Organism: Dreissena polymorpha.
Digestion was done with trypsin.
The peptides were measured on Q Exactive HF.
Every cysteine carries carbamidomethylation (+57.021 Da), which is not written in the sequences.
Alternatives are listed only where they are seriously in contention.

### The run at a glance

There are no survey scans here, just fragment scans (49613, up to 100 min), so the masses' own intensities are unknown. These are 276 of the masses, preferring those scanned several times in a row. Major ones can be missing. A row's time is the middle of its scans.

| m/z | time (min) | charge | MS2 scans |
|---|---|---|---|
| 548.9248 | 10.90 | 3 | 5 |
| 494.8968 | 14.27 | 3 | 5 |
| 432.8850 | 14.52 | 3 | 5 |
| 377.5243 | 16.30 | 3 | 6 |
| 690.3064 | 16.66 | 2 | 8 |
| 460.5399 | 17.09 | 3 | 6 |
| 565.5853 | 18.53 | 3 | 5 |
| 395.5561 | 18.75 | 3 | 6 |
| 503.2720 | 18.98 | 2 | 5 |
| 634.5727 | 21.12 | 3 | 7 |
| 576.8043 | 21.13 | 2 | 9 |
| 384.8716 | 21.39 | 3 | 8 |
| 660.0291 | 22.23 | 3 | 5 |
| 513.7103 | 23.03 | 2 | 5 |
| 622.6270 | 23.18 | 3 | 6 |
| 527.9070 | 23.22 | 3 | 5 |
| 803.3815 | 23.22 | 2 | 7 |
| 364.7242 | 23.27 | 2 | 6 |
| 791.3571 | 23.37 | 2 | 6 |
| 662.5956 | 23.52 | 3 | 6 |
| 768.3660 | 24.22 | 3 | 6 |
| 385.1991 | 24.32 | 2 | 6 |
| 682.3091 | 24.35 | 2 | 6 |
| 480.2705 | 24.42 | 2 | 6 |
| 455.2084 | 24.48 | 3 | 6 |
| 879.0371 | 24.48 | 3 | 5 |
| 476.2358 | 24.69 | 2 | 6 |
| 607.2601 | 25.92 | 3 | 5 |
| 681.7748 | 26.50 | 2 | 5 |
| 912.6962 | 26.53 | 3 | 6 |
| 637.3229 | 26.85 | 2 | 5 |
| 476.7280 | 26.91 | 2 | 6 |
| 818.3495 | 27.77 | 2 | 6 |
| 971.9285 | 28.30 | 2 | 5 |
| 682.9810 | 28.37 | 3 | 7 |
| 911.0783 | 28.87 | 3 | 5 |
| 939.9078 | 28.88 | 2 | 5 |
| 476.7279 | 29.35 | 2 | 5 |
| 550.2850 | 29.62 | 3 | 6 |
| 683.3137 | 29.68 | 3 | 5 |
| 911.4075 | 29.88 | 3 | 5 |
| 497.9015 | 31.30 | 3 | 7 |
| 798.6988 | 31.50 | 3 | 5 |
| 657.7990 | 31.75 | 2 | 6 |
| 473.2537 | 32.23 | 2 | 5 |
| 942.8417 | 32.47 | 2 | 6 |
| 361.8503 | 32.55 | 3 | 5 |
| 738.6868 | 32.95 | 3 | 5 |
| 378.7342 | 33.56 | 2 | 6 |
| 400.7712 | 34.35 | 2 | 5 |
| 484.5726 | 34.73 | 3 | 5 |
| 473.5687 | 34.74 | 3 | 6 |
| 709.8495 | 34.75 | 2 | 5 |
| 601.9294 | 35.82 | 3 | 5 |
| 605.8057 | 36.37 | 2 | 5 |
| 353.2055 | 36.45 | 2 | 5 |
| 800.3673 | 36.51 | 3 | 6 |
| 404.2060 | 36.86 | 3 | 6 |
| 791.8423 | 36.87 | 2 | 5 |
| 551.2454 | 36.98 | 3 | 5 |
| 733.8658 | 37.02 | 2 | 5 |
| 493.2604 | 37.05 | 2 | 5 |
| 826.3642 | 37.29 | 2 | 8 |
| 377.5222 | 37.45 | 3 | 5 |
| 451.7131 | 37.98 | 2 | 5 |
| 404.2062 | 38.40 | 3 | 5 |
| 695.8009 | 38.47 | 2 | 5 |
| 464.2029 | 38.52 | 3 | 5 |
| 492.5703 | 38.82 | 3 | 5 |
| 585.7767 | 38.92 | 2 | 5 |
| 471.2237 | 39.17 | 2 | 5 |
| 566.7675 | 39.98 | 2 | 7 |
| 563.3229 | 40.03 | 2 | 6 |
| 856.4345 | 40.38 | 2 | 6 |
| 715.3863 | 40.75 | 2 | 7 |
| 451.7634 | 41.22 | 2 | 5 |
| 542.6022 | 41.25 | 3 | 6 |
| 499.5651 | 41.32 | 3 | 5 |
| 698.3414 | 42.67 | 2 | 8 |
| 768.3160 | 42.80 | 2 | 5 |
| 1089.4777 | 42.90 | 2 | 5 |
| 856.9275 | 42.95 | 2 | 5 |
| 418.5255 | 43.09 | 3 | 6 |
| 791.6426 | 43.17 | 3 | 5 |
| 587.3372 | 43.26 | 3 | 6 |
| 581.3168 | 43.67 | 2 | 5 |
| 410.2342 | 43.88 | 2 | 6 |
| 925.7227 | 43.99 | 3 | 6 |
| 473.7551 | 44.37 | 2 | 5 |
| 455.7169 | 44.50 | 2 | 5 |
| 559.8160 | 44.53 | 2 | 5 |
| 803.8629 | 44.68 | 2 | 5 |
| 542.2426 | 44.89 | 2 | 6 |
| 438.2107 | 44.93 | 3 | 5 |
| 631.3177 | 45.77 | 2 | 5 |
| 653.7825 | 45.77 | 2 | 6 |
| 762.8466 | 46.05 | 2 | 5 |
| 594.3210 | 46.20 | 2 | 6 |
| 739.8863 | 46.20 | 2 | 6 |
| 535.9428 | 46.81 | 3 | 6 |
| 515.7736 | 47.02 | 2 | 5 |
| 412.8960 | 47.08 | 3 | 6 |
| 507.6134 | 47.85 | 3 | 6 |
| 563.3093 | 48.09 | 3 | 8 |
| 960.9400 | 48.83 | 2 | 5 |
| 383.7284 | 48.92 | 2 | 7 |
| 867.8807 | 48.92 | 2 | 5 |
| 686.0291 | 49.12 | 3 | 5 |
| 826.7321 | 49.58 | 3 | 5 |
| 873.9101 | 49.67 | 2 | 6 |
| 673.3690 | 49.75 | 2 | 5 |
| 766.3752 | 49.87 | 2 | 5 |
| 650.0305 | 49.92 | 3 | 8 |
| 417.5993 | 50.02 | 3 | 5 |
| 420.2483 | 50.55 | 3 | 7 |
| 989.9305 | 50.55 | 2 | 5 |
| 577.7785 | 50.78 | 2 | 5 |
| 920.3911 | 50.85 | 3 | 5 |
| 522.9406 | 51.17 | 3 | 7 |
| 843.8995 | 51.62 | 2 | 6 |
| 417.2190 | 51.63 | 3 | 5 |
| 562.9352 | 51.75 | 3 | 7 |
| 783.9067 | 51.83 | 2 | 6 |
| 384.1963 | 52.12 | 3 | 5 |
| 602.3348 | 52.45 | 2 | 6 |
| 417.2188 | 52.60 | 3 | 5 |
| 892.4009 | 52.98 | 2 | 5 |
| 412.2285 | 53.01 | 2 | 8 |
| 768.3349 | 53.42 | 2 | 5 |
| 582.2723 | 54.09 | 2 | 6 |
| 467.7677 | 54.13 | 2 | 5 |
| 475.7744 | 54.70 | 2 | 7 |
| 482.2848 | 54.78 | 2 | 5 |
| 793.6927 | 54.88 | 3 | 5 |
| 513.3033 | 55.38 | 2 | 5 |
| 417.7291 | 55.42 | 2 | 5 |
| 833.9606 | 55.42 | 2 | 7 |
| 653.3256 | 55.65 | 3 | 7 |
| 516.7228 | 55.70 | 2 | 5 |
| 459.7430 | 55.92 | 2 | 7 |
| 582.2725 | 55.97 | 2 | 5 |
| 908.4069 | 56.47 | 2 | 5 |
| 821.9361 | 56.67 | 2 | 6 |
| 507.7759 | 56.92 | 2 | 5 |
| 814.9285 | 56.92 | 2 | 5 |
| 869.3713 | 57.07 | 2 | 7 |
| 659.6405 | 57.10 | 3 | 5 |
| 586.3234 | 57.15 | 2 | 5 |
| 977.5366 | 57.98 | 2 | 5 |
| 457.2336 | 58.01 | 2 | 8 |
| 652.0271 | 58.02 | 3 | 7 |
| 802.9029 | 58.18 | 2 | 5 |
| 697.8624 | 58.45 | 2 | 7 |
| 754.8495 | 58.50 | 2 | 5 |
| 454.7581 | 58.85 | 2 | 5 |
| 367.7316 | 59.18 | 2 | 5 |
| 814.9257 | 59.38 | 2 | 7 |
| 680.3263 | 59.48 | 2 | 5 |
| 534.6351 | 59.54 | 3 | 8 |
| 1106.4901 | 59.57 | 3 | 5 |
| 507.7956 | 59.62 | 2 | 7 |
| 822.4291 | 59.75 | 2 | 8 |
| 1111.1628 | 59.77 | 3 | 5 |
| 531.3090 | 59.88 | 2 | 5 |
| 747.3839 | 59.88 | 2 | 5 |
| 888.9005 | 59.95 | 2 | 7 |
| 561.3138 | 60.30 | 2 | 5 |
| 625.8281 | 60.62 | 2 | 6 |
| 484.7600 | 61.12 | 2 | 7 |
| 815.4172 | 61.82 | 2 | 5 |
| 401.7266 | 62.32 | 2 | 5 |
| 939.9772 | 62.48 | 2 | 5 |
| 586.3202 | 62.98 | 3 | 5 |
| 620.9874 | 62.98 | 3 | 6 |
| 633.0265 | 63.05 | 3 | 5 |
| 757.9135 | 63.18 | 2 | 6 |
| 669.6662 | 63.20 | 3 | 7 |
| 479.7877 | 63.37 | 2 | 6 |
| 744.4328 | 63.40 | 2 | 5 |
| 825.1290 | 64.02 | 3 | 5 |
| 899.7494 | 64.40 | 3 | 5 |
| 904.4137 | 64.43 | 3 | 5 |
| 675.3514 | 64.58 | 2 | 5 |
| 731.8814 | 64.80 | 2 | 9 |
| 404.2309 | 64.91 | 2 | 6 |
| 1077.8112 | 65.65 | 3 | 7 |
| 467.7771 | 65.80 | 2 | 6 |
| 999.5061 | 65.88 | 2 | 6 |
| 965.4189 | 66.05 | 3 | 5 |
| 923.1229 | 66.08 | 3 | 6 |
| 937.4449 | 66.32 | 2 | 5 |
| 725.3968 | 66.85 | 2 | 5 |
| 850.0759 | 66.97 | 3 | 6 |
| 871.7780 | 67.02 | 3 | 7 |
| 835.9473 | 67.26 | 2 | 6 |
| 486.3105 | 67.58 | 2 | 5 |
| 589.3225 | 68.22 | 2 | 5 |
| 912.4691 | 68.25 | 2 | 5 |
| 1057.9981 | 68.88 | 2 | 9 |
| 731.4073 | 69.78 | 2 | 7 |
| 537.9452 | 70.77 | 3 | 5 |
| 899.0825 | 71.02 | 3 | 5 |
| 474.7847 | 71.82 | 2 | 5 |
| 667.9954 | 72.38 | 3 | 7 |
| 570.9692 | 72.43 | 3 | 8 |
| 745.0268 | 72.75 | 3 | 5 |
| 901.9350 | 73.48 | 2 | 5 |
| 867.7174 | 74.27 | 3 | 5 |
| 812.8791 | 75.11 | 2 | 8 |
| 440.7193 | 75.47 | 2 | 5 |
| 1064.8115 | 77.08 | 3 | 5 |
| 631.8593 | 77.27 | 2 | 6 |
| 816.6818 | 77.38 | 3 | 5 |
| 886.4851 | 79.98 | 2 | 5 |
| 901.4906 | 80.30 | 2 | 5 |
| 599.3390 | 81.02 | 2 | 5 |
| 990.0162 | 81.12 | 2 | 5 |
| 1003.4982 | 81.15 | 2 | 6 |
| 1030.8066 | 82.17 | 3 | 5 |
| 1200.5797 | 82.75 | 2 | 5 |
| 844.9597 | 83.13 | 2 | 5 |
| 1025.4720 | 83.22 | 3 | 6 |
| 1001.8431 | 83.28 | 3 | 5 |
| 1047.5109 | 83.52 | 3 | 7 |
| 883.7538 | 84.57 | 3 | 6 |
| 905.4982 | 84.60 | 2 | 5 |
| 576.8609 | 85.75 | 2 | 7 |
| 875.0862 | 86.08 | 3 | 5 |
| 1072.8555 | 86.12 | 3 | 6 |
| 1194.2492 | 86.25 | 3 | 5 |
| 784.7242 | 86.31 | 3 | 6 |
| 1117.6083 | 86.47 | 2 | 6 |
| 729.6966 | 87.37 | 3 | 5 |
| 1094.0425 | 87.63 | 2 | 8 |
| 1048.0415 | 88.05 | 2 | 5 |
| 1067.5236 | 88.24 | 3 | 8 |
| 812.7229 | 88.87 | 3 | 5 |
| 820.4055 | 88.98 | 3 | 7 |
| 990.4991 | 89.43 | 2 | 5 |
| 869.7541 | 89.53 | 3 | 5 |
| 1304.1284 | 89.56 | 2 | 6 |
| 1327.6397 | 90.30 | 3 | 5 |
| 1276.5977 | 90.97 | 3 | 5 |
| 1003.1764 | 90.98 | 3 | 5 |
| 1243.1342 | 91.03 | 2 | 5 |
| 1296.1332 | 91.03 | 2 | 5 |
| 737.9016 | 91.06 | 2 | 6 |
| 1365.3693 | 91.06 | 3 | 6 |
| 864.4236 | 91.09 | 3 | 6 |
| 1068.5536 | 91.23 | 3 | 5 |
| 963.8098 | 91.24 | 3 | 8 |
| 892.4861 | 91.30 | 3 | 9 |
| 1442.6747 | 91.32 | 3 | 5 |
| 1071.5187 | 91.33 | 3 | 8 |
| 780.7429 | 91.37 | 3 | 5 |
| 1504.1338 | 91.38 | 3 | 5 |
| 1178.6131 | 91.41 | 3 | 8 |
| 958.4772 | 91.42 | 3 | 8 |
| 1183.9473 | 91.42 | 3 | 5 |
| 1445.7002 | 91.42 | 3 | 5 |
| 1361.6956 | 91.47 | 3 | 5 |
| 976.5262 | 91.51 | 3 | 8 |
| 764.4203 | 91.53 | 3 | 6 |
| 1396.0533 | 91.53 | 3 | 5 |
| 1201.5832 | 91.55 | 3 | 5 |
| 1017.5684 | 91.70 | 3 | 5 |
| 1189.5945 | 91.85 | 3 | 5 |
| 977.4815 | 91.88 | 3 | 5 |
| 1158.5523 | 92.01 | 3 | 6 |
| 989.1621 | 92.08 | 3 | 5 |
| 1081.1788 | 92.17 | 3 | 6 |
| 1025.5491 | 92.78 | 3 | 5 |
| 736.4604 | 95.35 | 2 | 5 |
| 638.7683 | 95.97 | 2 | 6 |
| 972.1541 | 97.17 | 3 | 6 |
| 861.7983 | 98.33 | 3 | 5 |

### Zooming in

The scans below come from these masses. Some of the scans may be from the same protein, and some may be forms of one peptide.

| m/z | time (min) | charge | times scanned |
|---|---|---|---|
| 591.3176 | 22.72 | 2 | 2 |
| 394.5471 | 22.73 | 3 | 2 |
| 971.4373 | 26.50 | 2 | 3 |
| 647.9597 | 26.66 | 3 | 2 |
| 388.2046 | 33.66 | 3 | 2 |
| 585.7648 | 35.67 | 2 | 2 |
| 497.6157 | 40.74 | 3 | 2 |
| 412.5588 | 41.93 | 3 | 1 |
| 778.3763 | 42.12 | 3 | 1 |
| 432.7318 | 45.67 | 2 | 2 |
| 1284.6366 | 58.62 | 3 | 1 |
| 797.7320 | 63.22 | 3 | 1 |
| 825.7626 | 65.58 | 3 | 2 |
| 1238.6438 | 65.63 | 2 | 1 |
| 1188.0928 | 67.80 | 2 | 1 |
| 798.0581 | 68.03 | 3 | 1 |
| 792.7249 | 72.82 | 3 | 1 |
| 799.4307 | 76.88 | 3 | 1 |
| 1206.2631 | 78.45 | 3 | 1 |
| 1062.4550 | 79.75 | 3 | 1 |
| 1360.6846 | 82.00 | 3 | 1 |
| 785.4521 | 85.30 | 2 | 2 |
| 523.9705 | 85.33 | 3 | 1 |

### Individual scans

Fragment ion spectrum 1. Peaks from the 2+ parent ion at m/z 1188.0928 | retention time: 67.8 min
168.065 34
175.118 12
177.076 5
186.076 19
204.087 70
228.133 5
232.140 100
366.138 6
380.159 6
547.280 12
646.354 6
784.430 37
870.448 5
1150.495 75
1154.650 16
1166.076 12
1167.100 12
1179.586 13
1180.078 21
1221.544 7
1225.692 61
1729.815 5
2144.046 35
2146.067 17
Proposed peptide: MFTAANGDRADAPNIAIVVTDGR
Certainty: 90%
Peak assignments:
175.118	y1
232.140	y2
547.280	y5
646.354	y6
1154.650	y11
1225.692	y12
784.430	y15²⁺
870.448	y17²⁺
380.159	b3
1150.495	b11
1221.544	b12
1729.815	b17
2144.046	b21
1179.586	prec-NH3²⁺
228.133	internal NI
1180.078	prec-NH3²⁺ isotope

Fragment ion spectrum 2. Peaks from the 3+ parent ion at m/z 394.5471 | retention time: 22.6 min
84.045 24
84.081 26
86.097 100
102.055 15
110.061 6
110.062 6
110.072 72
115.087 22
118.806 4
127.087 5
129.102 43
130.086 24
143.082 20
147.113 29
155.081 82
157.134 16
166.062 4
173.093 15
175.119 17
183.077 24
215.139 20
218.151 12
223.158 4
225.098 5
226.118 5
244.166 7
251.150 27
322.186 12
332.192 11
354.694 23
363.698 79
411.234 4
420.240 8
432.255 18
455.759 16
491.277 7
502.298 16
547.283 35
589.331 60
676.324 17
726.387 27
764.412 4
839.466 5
Proposed peptide: EAAALHSGLNAK
Certainty: 99%
Peak assignments:
147.113	y1
218.151	y2
332.192	y3
502.298	y5
589.331	y6
726.387	y7
363.698	y7²⁺
839.466	y8
420.240	y8²⁺
455.759	y9²⁺
491.277	y10²⁺
129.102	y1-H2O
130.086	y1-NH3
354.694	y7-H2O²⁺
411.234	y8-H2O²⁺
183.077	b2-H2O
102.055	a1
173.093	a2
115.087	internal AA-CO
143.082	internal AA
225.098	internal HS
251.150	internal LH
322.186	internal ALH
84.045	imm(E-H2O)
84.081	imm(K-NH3)
86.097	imm(L/I)
110.072	imm(H)

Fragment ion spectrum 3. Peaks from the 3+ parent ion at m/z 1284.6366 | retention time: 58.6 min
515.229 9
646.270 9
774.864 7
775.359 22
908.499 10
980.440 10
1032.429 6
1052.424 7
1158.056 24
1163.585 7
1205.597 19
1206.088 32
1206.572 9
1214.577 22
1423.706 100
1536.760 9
Proposed peptide: TEFHMNQYNDRPGVQAAINKIPYTTGGTNTAEAIK at M+1
Certainty: 60%
Peak assignments:
1163.585	y12
1423.706	y14
1536.760	y15
515.229	b4
646.270	b5
980.440	b17²⁺
1158.056	b20²⁺
1214.577	b21²⁺
1205.597	b21-H2O²⁺
1206.088	b21-NH3²⁺

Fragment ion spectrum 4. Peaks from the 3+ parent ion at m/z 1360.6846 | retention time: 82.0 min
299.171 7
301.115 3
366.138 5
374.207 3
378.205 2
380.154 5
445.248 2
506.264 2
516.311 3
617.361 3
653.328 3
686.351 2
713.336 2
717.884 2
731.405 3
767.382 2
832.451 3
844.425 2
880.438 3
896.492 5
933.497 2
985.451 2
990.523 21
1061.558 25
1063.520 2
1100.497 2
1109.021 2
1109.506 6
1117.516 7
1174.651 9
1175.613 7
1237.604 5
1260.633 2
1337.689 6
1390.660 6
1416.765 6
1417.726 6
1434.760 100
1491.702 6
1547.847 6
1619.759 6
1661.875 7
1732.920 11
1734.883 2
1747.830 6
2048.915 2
Proposed peptide: TYIQFNLNQHMTQQSVDNAIANIPYIAGTTNTGQALK at M+1
Certainty: 98%
Peak assignments:
516.311	y5
617.361	y6
731.405	y7
832.451	y8
933.497	y9
990.523	y10
1061.558	y11
1174.651	y12
1337.689	y13
1434.760	y14
717.884	y14²⁺
1547.847	y15
1661.875	y16
1732.920	y17
378.205	b3
506.264	b4
653.328	b5
767.382	b6
1390.660	b11
1491.702	b12
1619.759	b13
1747.830	b14
2048.915	b17
1117.516	b19²⁺
1416.765	y14-H2O
1417.726	y14-NH3
1109.021	b19-NH3²⁺
299.171	internal NAI
301.115	internal DNA
374.207	internal IPY
445.248	internal PYIA

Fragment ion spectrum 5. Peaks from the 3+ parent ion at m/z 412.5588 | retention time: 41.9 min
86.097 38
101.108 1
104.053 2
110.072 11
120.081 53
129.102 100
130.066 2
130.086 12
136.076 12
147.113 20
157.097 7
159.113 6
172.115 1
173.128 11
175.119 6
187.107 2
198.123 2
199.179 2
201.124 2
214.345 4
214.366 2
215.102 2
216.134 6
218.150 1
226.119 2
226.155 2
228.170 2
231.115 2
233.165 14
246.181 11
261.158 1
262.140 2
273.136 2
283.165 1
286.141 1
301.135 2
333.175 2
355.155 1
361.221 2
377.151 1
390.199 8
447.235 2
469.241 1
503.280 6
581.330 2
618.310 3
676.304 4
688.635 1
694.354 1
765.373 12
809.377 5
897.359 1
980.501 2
Proposed peptide: GVVSKFDIGADK
Certainty: 99%
Peak assignments:
147.113	y1
262.140	y2
333.175	y3
390.199	y4
503.280	y5
618.310	y6
765.373	y7
447.235	y8²⁺
980.501	y9
157.097	b2
130.086	y1-NH3
129.102	a2
228.170	a3
159.113	internal VS-CO
187.107	internal VS
198.123	internal SK-H2O
216.134	internal SK
286.141	internal DIG
86.097	imm(L/I)
101.108	imm(K)
120.081	imm(F)

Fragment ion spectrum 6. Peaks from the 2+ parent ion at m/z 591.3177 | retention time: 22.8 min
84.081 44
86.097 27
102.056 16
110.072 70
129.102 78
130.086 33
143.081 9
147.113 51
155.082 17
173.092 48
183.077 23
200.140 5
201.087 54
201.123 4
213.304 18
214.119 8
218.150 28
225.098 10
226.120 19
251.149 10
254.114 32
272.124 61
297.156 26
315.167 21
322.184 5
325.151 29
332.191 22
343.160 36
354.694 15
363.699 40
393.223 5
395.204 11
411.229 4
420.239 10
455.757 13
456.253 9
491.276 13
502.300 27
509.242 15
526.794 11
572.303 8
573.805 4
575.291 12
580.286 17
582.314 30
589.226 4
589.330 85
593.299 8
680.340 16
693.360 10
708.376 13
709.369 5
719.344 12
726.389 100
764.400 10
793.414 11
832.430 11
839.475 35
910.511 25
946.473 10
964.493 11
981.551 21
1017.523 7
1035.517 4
Same neutral mass as scan 2, in a different charge state and at about the same time. The peaks in common include that scan's y5, y6, y7, y7²⁺, y8, y8²⁺, y9²⁺ and y10²⁺.
Proposed peptide: EAAALHSGLNAK
Certainty: 99%
Peak assignments:
147.113	y1
218.150	y2
332.191	y3
502.300	y5
589.330	y6
726.389	y7
363.699	y7²⁺
839.475	y8
420.239	y8²⁺
910.511	y9
455.757	y9²⁺
981.551	y10
491.276	y10²⁺
526.794	y11²⁺
201.087	b2
272.124	b3
343.160	b4
456.253	b5
593.299	b6
297.156	b6²⁺
680.340	b7
964.493	b10
1035.517	b11
129.102	y1-H2O
130.086	y1-NH3
200.140	y2-H2O
201.123	y2-NH3
315.167	y3-NH3
572.303	y6-NH3
708.376	y7-H2O
709.369	y7-NH3
354.694	y7-H2O²⁺
411.229	y8-H2O²⁺
183.077	b2-H2O
254.114	b3-H2O
325.151	b4-H2O
575.291	b6-H2O
719.344	b8-H2O
832.430	b9-H2O
946.473	b10-H2O
1017.523	b11-H2O
102.056	a1
173.092	a2
582.314	prec-H2O²⁺
143.081	internal AA
214.119	internal AAA
225.098	internal HS
251.149	internal LH
393.223	internal AALH
395.204	internal LHSG
84.081	imm(K-NH3)
86.097	imm(L/I)
110.072	imm(H)

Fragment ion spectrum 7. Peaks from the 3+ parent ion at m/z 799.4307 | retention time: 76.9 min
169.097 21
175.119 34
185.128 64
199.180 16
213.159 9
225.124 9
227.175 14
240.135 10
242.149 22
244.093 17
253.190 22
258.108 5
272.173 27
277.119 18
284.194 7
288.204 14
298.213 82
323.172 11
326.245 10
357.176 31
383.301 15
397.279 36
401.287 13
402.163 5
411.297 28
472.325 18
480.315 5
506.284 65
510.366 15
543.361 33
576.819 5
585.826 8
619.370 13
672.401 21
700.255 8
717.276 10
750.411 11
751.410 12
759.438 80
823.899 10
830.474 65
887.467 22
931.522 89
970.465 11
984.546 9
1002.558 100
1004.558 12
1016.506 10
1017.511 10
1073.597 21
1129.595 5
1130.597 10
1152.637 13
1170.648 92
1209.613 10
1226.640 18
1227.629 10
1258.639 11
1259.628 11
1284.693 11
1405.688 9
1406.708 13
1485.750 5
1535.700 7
Proposed peptide: IAIIVTDGQSNNPAATASEAALLR
Certainty: 99%
Peak assignments:
175.119	y1
288.204	y2
401.287	y3
472.325	y4
543.361	y5
672.401	y6
759.438	y7
830.474	y8
931.522	y9
1002.558	y10
1073.597	y11
1170.648	y12
585.826	y12²⁺
1284.693	y13
185.128	b2
298.213	b3
411.297	b4
510.366	b5
1226.640	b12
984.546	y10-H2O
1152.637	y12-H2O
576.819	y12-H2O²⁺
1209.613	b12-NH3
383.301	a4
169.097	internal PA
199.180	internal II-CO
213.159	internal IV
227.175	internal II
240.135	internal PAA
326.245	internal IIV
397.279	internal AIIV
402.163	internal TDGQ

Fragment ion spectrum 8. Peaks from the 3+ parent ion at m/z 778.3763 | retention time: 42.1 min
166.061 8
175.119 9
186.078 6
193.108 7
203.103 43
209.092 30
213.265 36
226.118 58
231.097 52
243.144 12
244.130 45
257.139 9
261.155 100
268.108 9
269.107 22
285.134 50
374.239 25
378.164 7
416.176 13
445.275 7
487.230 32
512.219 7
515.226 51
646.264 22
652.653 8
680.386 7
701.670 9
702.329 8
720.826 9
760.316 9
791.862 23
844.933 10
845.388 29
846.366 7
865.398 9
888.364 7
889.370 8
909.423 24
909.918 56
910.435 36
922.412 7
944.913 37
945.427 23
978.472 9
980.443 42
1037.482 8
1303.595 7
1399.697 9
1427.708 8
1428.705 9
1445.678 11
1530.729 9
Proposed peptide: TEFHMNQYNDRPGVQAAINK
Certainty: 99%
Peak assignments:
261.155	y2
374.239	y3
445.275	y4
978.472	y17²⁺
652.653	y17³⁺
231.097	b2
378.164	b3
515.226	b4
646.264	b5
760.316	b6
888.364	b7
845.388	b14²⁺
909.423	b15²⁺
944.913	b16²⁺
980.443	b17²⁺
243.144	y2-H2O
244.130	y2-NH3
1428.705	y13-NH3
203.103	a2
487.230	a4
257.139	internal FH-CO
269.107	internal HM
285.134	internal FH
416.176	internal FHM

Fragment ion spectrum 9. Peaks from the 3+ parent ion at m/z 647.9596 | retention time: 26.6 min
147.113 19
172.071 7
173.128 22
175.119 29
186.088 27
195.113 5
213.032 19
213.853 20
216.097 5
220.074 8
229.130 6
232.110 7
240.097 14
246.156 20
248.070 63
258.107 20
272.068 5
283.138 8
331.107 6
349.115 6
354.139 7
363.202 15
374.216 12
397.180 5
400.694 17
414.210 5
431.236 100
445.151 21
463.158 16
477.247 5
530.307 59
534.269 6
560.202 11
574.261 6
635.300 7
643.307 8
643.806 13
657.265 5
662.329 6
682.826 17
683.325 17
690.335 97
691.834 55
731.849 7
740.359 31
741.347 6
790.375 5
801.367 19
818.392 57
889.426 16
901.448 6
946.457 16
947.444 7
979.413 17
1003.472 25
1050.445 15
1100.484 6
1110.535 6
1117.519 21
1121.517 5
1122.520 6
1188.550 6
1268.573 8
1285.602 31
Proposed peptide: SCTNPPPANGGAQCVGQAR
Certainty: 99%
Peak assignments:
175.119	y1
246.156	y2
374.216	y3
431.236	y4
530.307	y5
690.335	y6
818.392	y7
889.426	y8
946.457	y9
1003.472	y10
1117.519	y11
1188.550	y12
1285.602	y13
643.307	y13²⁺
691.834	y14²⁺
740.359	y15²⁺
248.070	b2
349.115	b3
463.158	b4
657.265	b6
229.130	y2-NH3
414.210	y4-NH3
801.367	y7-NH3
1100.484	y11-NH3
1268.573	y13-NH3
683.325	y14-NH3²⁺
731.849	y15-NH3²⁺
331.107	b3-H2O
445.151	b4-H2O
220.074	a2
172.071	internal NG
186.088	internal AN
195.113	internal PP
216.097	internal TN
283.138	internal PAN
363.202	internal PPPA
397.180	internal PANGG
477.247	internal PPPAN
534.269	internal PPPANG

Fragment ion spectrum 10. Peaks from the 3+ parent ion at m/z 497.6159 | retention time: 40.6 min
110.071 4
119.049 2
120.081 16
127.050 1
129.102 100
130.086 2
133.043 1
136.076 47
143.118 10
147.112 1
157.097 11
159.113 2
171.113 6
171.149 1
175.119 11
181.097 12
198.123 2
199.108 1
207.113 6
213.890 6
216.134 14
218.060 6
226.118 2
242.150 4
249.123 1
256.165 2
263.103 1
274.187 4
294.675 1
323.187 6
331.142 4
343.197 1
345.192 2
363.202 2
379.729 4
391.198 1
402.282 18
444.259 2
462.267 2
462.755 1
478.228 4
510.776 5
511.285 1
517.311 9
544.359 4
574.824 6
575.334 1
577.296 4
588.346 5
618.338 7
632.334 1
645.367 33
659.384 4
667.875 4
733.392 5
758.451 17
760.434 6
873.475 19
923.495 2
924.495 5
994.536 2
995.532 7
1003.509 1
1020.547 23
Compared with scan 5, the neutral mass is about 255.17 Da heavier. Shared peaks include scan 5's b2. Shifted by that mass: that scan's y1 to 402.282 (y3 here), y2 to 517.311 (y4 here), y3 to 588.346 (y5 here), y4 to 645.367 (y6 here), y5 to 758.451 (y7 here).
Proposed peptide: GVVSKFDIGADKVR
Certainty: 99%
Peak assignments:
175.119	y1
274.187	y2
402.282	y3
517.311	y4
588.346	y5
294.675	y5²⁺
645.367	y6
323.187	y6²⁺
758.451	y7
379.729	y7²⁺
873.475	y8
1020.547	y9
510.776	y9²⁺
574.824	y10²⁺
618.338	y11²⁺
667.875	y12²⁺
157.097	b2
256.165	b3
343.197	b4
733.392	b7
129.102	a2
143.118	internal IG-CO
171.113	internal IG
198.123	internal SK-H2O
216.134	internal SK
242.150	internal IGA
263.103	internal FD
345.192	internal SKF-H2O
363.202	internal SKF
391.198	internal KFD
478.228	internal SKFD
120.081	imm(F)

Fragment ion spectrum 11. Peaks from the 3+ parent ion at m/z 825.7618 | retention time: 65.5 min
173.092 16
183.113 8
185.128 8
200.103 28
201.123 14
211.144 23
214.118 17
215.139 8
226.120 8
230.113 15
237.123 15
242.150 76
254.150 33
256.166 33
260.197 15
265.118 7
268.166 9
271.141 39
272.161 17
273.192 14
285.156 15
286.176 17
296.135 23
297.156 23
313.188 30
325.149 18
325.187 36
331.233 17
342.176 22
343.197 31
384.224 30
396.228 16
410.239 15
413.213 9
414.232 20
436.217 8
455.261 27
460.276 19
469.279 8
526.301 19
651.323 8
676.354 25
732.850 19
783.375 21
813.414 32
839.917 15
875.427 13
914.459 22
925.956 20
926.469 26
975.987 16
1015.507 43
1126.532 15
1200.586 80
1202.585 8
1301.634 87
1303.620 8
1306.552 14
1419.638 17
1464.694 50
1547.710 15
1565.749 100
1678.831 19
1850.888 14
Proposed peptide: AAIQAAVTAITYTGQTTHTDEAIK
Certainty: 99%
Peak assignments:
260.197	y2
331.233	y3
460.276	y4
676.354	y6
813.414	y7
914.459	y8
1015.507	y9
1200.586	y11
1301.634	y12
651.323	y12²⁺
1464.694	y13
732.850	y13²⁺
1565.749	y14
783.375	y14²⁺
1678.831	y15
839.917	y15²⁺
925.956	y17²⁺
256.166	b3
384.224	b4
455.261	b5
526.301	b6
1126.532	y10-NH3
173.092	internal TA
183.113	internal VT-H2O
185.128	internal AI
200.103	internal QA
201.123	internal VT
215.139	internal IT
230.113	internal QT
237.123	internal TY-CO
242.150	internal IQ
254.150	internal AVT-H2O
265.118	internal TY
268.166	internal TAI-H2O
271.141	internal QAA
272.161	internal AVT
286.176	internal TAI
313.188	internal AIQ
343.197	internal AAVT

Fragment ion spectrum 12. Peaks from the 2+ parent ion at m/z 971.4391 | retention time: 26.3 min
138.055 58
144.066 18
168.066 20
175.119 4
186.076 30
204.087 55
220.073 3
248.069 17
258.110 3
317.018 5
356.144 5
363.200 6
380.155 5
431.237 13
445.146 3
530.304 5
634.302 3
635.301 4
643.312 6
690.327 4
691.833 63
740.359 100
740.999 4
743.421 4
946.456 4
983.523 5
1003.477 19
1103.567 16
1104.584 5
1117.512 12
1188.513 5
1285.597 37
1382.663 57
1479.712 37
The same neutral mass as scan 9, at another charge and at about the same time. Shared peaks include scan 9's y6, y9, y10, y11, y13, y13²⁺, y14²⁺ and y15²⁺.
Proposed peptide: SCTNPPPANGGAQCVGQAR
Certainty: 99%
Peak assignments:
175.119	y1
431.237	y4
530.304	y5
690.327	y6
946.456	y9
1003.477	y10
1117.512	y11
1285.597	y13
643.312	y13²⁺
1382.663	y14
691.833	y14²⁺
1479.712	y15
740.359	y15²⁺
248.069	b2
445.146	b4-H2O
220.073	a2
363.200	internal PPPA

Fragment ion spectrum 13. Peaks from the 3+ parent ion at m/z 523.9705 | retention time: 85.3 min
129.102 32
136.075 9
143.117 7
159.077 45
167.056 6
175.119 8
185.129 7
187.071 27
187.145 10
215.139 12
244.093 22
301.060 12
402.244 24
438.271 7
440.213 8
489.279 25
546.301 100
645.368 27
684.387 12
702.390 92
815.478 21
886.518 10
Proposed peptide: DAGITLLAIGVGSGIGR
Certainty: 99%
Peak assignments:
175.119	y1
402.244	y4
489.279	y5
546.301	y6
645.368	y7
702.390	y8
815.478	y9
886.518	y10
187.071	b2
244.093	b3
684.387	b7
440.213	b5-H2O
159.077	a2
185.129	internal LA
187.145	internal IT-CO
215.139	internal IT

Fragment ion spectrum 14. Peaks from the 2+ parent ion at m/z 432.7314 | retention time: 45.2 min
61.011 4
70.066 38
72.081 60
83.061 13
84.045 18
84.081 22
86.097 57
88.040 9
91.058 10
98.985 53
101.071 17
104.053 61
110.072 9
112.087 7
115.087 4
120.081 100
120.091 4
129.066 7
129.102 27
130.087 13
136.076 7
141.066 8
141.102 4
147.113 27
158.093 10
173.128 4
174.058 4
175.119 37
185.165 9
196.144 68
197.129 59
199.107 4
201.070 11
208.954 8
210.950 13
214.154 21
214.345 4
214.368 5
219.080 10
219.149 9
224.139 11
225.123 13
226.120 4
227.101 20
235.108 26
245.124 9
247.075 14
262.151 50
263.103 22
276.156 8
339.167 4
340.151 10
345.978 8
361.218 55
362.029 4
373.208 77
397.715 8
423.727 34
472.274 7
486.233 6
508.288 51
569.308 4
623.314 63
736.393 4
Proposed peptide: QLDFVSR
Certainty: 99%
Peak assignments:
175.119	y1
262.151	y2
361.218	y3
508.288	y4
623.314	y5
736.393	y6
158.093	y1-NH3
245.124	y2-NH3
224.139	b2-H2O
225.123	b2-NH3
339.167	b3-H2O
340.151	b3-NH3
486.233	b4-H2O
101.071	a1
214.154	a2
423.727	prec-H2O²⁺
235.108	internal DF-CO
263.103	internal DF
72.081	imm(V)
84.045	imm(Q-NH3)
86.097	imm(L/I)
88.040	imm(D)
112.087	imm(R-NH3)
120.081	imm(F)

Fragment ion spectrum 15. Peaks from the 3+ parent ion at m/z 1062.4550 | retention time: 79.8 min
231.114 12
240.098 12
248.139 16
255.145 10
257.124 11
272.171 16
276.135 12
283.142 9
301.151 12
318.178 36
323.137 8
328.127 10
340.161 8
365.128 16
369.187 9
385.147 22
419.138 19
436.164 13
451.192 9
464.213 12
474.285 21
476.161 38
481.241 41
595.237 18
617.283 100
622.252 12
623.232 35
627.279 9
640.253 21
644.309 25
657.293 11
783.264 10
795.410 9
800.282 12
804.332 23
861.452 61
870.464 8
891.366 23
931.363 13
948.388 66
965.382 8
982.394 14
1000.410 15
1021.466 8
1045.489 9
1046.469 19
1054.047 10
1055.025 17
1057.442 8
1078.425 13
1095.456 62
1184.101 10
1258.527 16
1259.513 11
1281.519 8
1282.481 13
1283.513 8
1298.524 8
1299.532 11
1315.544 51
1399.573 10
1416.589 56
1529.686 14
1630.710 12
Proposed peptide: QFCGFCSLGNQQQTLTGYFGSCYYNGK
Certainty: 99%
Peak assignments:
318.178	y3
481.241	y4
644.309	y5
804.332	y6
891.366	y7
948.388	y8
1095.456	y9
1258.527	y10
1315.544	y11
1416.589	y12
1529.686	y13
1630.710	y14
276.135	b2
436.164	b3
640.253	b5
800.282	b6
1000.410	b8
1057.442	b9
1299.532	b11
301.151	y3-NH3
464.213	y4-NH3
627.279	y5-NH3
931.363	y8-NH3
1078.425	y9-NH3
1298.524	y11-NH3
1399.573	y12-NH3
419.138	b3-NH3
476.161	b4-NH3
622.252	b5-H2O
623.232	b5-NH3
783.264	b6-NH3
982.394	b8-H2O
1281.519	b11-H2O
1282.481	b11-NH3
248.139	a2
257.124	internal QQ
365.128	internal FCG

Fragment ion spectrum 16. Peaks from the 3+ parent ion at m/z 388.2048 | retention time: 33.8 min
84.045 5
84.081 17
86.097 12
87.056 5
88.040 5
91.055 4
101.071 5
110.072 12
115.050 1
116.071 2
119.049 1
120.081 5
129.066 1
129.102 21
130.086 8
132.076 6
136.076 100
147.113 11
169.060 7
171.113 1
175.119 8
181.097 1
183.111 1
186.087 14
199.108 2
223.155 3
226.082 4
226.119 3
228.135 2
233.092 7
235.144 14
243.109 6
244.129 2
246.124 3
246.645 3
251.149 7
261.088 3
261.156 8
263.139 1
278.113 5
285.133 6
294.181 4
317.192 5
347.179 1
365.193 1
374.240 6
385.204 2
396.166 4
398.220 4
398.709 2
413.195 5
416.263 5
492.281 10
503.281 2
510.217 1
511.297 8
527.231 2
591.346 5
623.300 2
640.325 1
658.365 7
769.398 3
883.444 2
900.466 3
Proposed peptide: VYNQFHLNK
Certainty: 99%
Peak assignments:
147.113	y1
261.156	y2
374.240	y3
511.297	y4
658.365	y5
900.466	y7
263.139	b2
129.102	y1-H2O
130.086	y1-NH3
244.129	y2-NH3
769.398	y6-NH3
385.204	y6-NH3²⁺
883.444	y7-NH3
235.144	a2
223.155	internal HL-CO
228.135	internal LN
243.109	internal NQ
251.149	internal HL
278.113	internal YN
285.133	internal FH
365.193	internal HLN
398.220	internal FHL
413.195	internal QFH
527.231	internal NQFH
84.045	imm(Q-NH3)
84.081	imm(K-NH3)
86.097	imm(L/I)
87.056	imm(N)
101.071	imm(Q)
110.072	imm(H)
120.081	imm(F)
136.076	imm(Y)

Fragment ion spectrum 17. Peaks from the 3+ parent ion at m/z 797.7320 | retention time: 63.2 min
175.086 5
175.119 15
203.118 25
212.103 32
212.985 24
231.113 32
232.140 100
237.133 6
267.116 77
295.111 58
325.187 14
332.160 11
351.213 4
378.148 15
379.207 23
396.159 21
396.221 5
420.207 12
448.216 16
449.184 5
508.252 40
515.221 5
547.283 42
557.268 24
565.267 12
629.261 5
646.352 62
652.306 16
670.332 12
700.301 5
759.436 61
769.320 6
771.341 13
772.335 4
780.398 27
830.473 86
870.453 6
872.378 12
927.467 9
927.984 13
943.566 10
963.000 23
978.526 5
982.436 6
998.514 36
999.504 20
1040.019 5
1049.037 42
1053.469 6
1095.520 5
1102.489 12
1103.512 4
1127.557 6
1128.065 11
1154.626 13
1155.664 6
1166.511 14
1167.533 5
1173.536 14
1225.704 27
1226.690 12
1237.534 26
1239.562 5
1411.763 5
Compared with scan 1, this peptide measures about 16.00 Da heavier. The peaks in common include scan 1's y1, y2, y5, y6 and y17²⁺. Shifted by that mass: that scan's b3 to 396.159, b12 to 1237.534.
Proposed peptide: M(ox)FTAANGDRADAPNIAIVVTDGR
Certainty: 99%
Peak assignments:
175.119	y1
232.140	y2
448.216	y4
547.283	y5
646.352	y6
759.436	y7
830.473	y8
943.566	y9
1411.763	y14
870.453	y17²⁺
927.467	y18²⁺
963.000	y19²⁺
998.514	y20²⁺
1049.037	y21²⁺
295.111	b2
396.159	b3
1237.534	b12
231.113	b2-CH4SO
332.160	b3-CH4SO
378.148	b3-H2O
449.184	b4-H2O
1102.489	b11-CH4SO
1173.536	b12-CH4SO
267.116	a2
212.103	internal PN
325.187	internal PNI
396.221	internal APNI

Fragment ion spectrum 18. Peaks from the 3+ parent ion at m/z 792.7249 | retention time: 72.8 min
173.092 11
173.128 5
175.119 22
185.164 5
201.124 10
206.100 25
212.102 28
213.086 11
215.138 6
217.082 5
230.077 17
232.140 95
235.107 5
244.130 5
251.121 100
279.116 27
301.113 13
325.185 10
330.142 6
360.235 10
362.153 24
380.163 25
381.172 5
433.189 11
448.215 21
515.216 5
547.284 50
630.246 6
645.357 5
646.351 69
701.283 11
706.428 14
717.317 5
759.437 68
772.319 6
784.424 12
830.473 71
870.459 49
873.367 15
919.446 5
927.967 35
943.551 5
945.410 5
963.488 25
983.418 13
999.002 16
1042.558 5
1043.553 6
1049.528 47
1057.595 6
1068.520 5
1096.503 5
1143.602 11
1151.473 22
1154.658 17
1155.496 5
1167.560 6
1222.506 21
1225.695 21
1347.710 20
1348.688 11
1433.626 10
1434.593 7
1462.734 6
Compared with scan 1, the neutral mass is about 0.98 Da heavier. Recurring here: that scan's y1, y2, y5, y6, y11, y12, y15²⁺ and y17²⁺. Moved by the same mass: that scan's b11 to 1151.473, b12 to 1222.506.
Proposed peptide: MFTAAN(deam)GDRADAPNIAIVVTDGR
Certainty: 99%
Peak assignments:
175.119	y1
232.140	y2
448.215	y4
547.284	y5
646.351	y6
759.437	y7
830.473	y8
943.551	y9
1057.595	y10
1154.658	y11
1225.695	y12
784.424	y15²⁺
870.459	y17²⁺
927.967	y18²⁺
963.488	y19²⁺
999.002	y20²⁺
1049.528	y21²⁺
279.116	b2
380.163	b3
1151.473	b11
1222.506	b12
1433.626	b14
717.317	b14²⁺
330.142	y3-NH3
919.446	y18-NH3²⁺
362.153	b3-H2O
433.189	b4-H2O
251.121	a2
173.092	internal TA
173.128	internal VT-CO
201.124	internal VT
212.102	internal PN
217.082	internal TD
244.130	internal TAA
325.185	internal PNI

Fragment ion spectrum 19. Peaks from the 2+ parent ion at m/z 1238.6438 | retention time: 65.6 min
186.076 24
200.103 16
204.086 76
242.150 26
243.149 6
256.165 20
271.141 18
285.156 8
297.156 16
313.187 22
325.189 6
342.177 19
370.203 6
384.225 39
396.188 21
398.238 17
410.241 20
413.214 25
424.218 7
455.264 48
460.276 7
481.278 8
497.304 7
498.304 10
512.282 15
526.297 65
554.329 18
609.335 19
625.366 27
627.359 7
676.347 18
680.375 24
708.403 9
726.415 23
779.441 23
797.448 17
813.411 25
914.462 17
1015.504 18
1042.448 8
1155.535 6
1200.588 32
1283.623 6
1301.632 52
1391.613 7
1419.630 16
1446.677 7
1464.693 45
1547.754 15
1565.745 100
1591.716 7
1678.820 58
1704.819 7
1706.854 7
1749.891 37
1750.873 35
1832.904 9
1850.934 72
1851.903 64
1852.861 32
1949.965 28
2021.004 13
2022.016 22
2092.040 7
Proposed peptide: AAIQAAVTAITYTGQTTHTDEAIK at M+1
Certainty: 99%
Peak assignments:
460.276	y4
676.347	y6
813.411	y7
914.462	y8
1015.504	y9
1200.588	y11
1301.632	y12
1464.693	y13
1565.745	y14
1678.820	y15
1749.891	y16
1850.934	y17
1949.965	y18
2021.004	y19
2092.040	y20
256.165	b3
384.225	b4
455.264	b5
526.297	b6
625.366	b7
726.415	b8
797.448	b9
1283.623	y12-H2O
1446.677	y13-H2O
1547.754	y14-H2O
1832.904	y17-H2O
708.403	b8-H2O
779.441	b9-H2O
498.304	a6
200.103	internal QA
242.150	internal IQ
271.141	internal QAA
313.187	internal AIQ
2022.016	y19 isotope

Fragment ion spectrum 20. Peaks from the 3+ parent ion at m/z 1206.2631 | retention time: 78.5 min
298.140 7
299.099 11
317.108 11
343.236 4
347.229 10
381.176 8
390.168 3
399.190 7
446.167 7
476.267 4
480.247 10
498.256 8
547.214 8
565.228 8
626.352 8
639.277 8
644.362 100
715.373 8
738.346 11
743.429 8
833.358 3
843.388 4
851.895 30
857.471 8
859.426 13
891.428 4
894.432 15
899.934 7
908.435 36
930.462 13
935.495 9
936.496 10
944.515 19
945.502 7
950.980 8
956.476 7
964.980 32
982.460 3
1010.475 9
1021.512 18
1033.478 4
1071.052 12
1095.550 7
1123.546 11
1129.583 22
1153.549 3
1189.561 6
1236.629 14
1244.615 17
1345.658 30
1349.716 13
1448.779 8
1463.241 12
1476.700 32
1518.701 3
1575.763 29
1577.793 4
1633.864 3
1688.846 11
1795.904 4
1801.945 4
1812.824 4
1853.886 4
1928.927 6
Proposed peptide: DNSFTKPAGDRDNVANILIVMTDGQSNVPAETVK
Certainty: 90%
Peak assignments:
347.229	y3
476.267	y4
644.362	y6
743.429	y7
857.471	y8
944.515	y9
1129.583	y11
1244.615	y12
1345.658	y13
1476.700	y14
1575.763	y15
1688.846	y16
1801.945	y17
317.108	b3
565.228	b5
1189.561	b11
851.895	b16²⁺
908.435	b17²⁺
1928.927	b18
964.980	b18²⁺
1021.512	b19²⁺
1071.052	b20²⁺
626.352	y6-H2O
299.099	b3-H2O
446.167	b4-H2O
547.214	b5-H2O
843.388	b8-H2O
899.934	b17-NH3²⁺
956.476	b18-NH3²⁺
298.140	internal PAE
399.190	internal PAET
498.256	internal PAETV

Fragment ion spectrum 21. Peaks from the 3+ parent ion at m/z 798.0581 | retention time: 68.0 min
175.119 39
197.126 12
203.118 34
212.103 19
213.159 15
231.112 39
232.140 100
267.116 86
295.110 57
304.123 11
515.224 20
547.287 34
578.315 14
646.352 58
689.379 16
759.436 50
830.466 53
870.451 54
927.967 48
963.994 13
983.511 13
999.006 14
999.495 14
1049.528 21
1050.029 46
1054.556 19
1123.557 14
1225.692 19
Relative to scan 17, the neutral mass is about 0.98 Da heavier. Shared peaks include scan 17's b2, y1, y2, y5, y6, y7, y8 and y17²⁺. Shifted by that mass, divided by the ion's charge: scan 17's y18²⁺ to 927.967, y20²⁺ to 999.006, y21²⁺ to 1049.528.
Proposed peptide: M(ox)FTAAN(deam)GDRADAPNIAIVVTDGR
Certainty: 98%
Peak assignments:
175.119	y1
232.140	y2
547.287	y5
646.352	y6
759.436	y7
830.466	y8
1225.692	y12
870.451	y17²⁺
927.967	y18²⁺
999.006	y20²⁺
1049.528	y21²⁺
295.110	b2
231.112	b2-CH4SO
267.116	a2
212.103	internal PN
213.159	internal IV
1050.029	y21²⁺ isotope

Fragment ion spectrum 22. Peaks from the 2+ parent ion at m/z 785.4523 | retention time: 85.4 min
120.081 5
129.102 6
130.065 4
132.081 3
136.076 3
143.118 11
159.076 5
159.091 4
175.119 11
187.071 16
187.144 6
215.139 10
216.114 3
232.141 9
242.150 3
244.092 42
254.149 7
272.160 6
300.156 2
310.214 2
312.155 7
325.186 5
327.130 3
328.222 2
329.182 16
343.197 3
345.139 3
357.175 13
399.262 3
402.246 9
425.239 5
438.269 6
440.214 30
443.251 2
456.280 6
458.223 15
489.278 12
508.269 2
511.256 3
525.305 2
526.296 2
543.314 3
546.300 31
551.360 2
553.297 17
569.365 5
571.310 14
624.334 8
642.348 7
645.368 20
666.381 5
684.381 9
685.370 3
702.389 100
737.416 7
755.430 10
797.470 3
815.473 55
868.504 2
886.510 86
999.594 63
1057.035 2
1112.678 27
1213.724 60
Same neutral mass as scan 13, at another charge and at about the same time. Shared peaks include scan 13's y1, y4, y5, y6, y7, y8, y9 and y10.
Proposed peptide: DAGITLLAIGVGSGIGR
Certainty: 99%
Peak assignments:
175.119	y1
232.141	y2
402.246	y4
489.278	y5
546.300	y6
645.368	y7
702.389	y8
815.473	y9
886.510	y10
999.594	y11
1112.678	y12
1213.724	y13
187.071	b2
244.092	b3
357.175	b4
458.223	b5
571.310	b6
755.430	b8
797.470	y9-H2O
440.214	b5-H2O
553.297	b6-H2O
666.381	b7-H2O
737.416	b8-H2O
159.076	a2
329.182	a4
543.314	a6
187.144	internal IT-CO
215.139	internal IT
242.150	internal AGI
254.149	internal GIT-H2O
272.160	internal GIT
310.214	internal ITL-H2O
328.222	internal ITL
343.197	internal AGIT
399.262	internal TLLA

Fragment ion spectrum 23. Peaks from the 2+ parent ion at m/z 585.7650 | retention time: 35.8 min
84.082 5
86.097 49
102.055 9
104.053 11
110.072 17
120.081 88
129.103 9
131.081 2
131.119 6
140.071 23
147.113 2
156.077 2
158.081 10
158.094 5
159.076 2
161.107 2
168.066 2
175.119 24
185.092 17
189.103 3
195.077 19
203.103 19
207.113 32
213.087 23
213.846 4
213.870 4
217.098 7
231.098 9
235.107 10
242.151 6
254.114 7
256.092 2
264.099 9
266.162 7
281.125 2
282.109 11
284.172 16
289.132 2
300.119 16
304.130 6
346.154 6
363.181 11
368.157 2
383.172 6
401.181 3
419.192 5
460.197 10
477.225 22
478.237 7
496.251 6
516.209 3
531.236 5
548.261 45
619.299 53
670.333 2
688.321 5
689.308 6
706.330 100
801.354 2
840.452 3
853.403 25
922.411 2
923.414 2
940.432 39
Proposed peptide: ETSFSAANGMR
Certainty: 99%
Peak assignments:
175.119	y1
363.181	y3
477.225	y4
548.261	y5
619.299	y6
706.330	y7
853.403	y8
940.432	y9
231.098	b2
158.094	y1-NH3
289.132	y2-NH3
346.154	y3-NH3
460.197	y4-NH3
531.236	y5-NH3
688.321	y7-H2O
689.308	y7-NH3
213.087	b2-H2O
300.119	b3-H2O
102.055	a1
203.103	a2
131.081	internal SA-CO
159.076	internal SA
207.113	internal SF-CO
217.098	internal SF-H2O
235.107	internal SF
104.053	imm(M)
120.081	imm(F)

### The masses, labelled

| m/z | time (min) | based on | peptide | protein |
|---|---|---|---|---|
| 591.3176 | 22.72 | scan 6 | EAAALHSGLNAK | Uncharacterized protein (A0A9D4E9N2) |
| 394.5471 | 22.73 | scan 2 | EAAALHSGLNAK | Uncharacterized protein (A0A9D4E9N2) |
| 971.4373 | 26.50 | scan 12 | SCTNPPPANGGAQCVGQAR | Uncharacterized protein (A0A9D4E9N2) |
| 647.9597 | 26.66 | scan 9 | SCTNPPPANGGAQCVGQAR | Uncharacterized protein (A0A9D4E9N2) |
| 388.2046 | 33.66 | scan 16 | VYNQFHLNK | Uncharacterized protein (A0A9D4E9N2) |
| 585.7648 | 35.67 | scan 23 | ETSFSAANGMR | Uncharacterized protein (A0A9D4E9N2) |
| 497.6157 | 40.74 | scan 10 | GVVSKFDIGADKVR | Uncharacterized protein (A0A9D4E9N2) |
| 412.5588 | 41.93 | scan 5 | GVVSKFDIGADK | Uncharacterized protein (A0A9D4E9N2) |
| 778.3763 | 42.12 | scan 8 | TEFHMNQYNDRPGVQAAINK | Uncharacterized protein (A0A9D4E9N2) |
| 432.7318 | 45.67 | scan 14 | QLDFVSR | Uncharacterized protein (A0A9D4E9N2) |
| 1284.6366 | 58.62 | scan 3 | TEFHMNQYNDRPGVQAAINKIPYTTGGTNTAEAIK at M+1 (uncertain) | Uncharacterized protein (A0A9D4E9N2), if the peptide is right |
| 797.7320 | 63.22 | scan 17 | M(ox)FTAANGDRADAPNIAIVVTDGR | Uncharacterized protein (A0A9D4E9N2) |
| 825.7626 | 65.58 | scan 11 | AAIQAAVTAITYTGQTTHTDEAIK | Uncharacterized protein (A0A9D4E9N2) |
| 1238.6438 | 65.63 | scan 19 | AAIQAAVTAITYTGQTTHTDEAIK at M+1 | Uncharacterized protein (A0A9D4E9N2) |
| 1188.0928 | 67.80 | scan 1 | MFTAANGDRADAPNIAIVVTDGR | Uncharacterized protein (A0A9D4E9N2) |
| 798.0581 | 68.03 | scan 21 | M(ox)FTAAN(deam)GDRADAPNIAIVVTDGR | Uncharacterized protein (A0A9D4E9N2) |
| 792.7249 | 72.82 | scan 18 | MFTAAN(deam)GDRADAPNIAIVVTDGR | Uncharacterized protein (A0A9D4E9N2) |
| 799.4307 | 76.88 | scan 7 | IAIIVTDGQSNNPAATASEAALLR | Uncharacterized protein (A0A9D4E9N2) |
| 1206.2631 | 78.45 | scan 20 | DNSFTKPAGDRDNVANILIVMTDGQSNVPAETVK | Uncharacterized protein (A0A9D4E9N2) |
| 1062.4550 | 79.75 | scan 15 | QFCGFCSLGNQQQTLTGYFGSCYYNGK | Uncharacterized protein (A0A9D4E9N2) |
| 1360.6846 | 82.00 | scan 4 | TYIQFNLNQHMTQQSVDNAIANIPYIAGTTNTGQALK at M+1 | Uncharacterized protein (A0A9D4E9N2) |
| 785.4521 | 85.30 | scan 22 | DAGITLLAIGVGSGIGR | Uncharacterized protein (A0A9D4E9N2) |
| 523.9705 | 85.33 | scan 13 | DAGITLLAIGVGSGIGR | Uncharacterized protein (A0A9D4E9N2) |

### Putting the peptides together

- Scans 1, 2, 4, 5, 6, 7, 8, 9, 10, 11, 12, 13, 14, 15, 16, 17, 18, 19, 20, 21, 22 and 23: 15 peptides of Uncharacterized protein (DPMN_176532, A0A9D4E9N2). These scans cover residues 54-60, 123-168, 243-261, 351-359, 364-387, 391-401, 407-430, 556-575, 634-650, 729-742, 752-788, 794-816 and 980-1006 of its 1687 residues. Scan 3 may belong here too.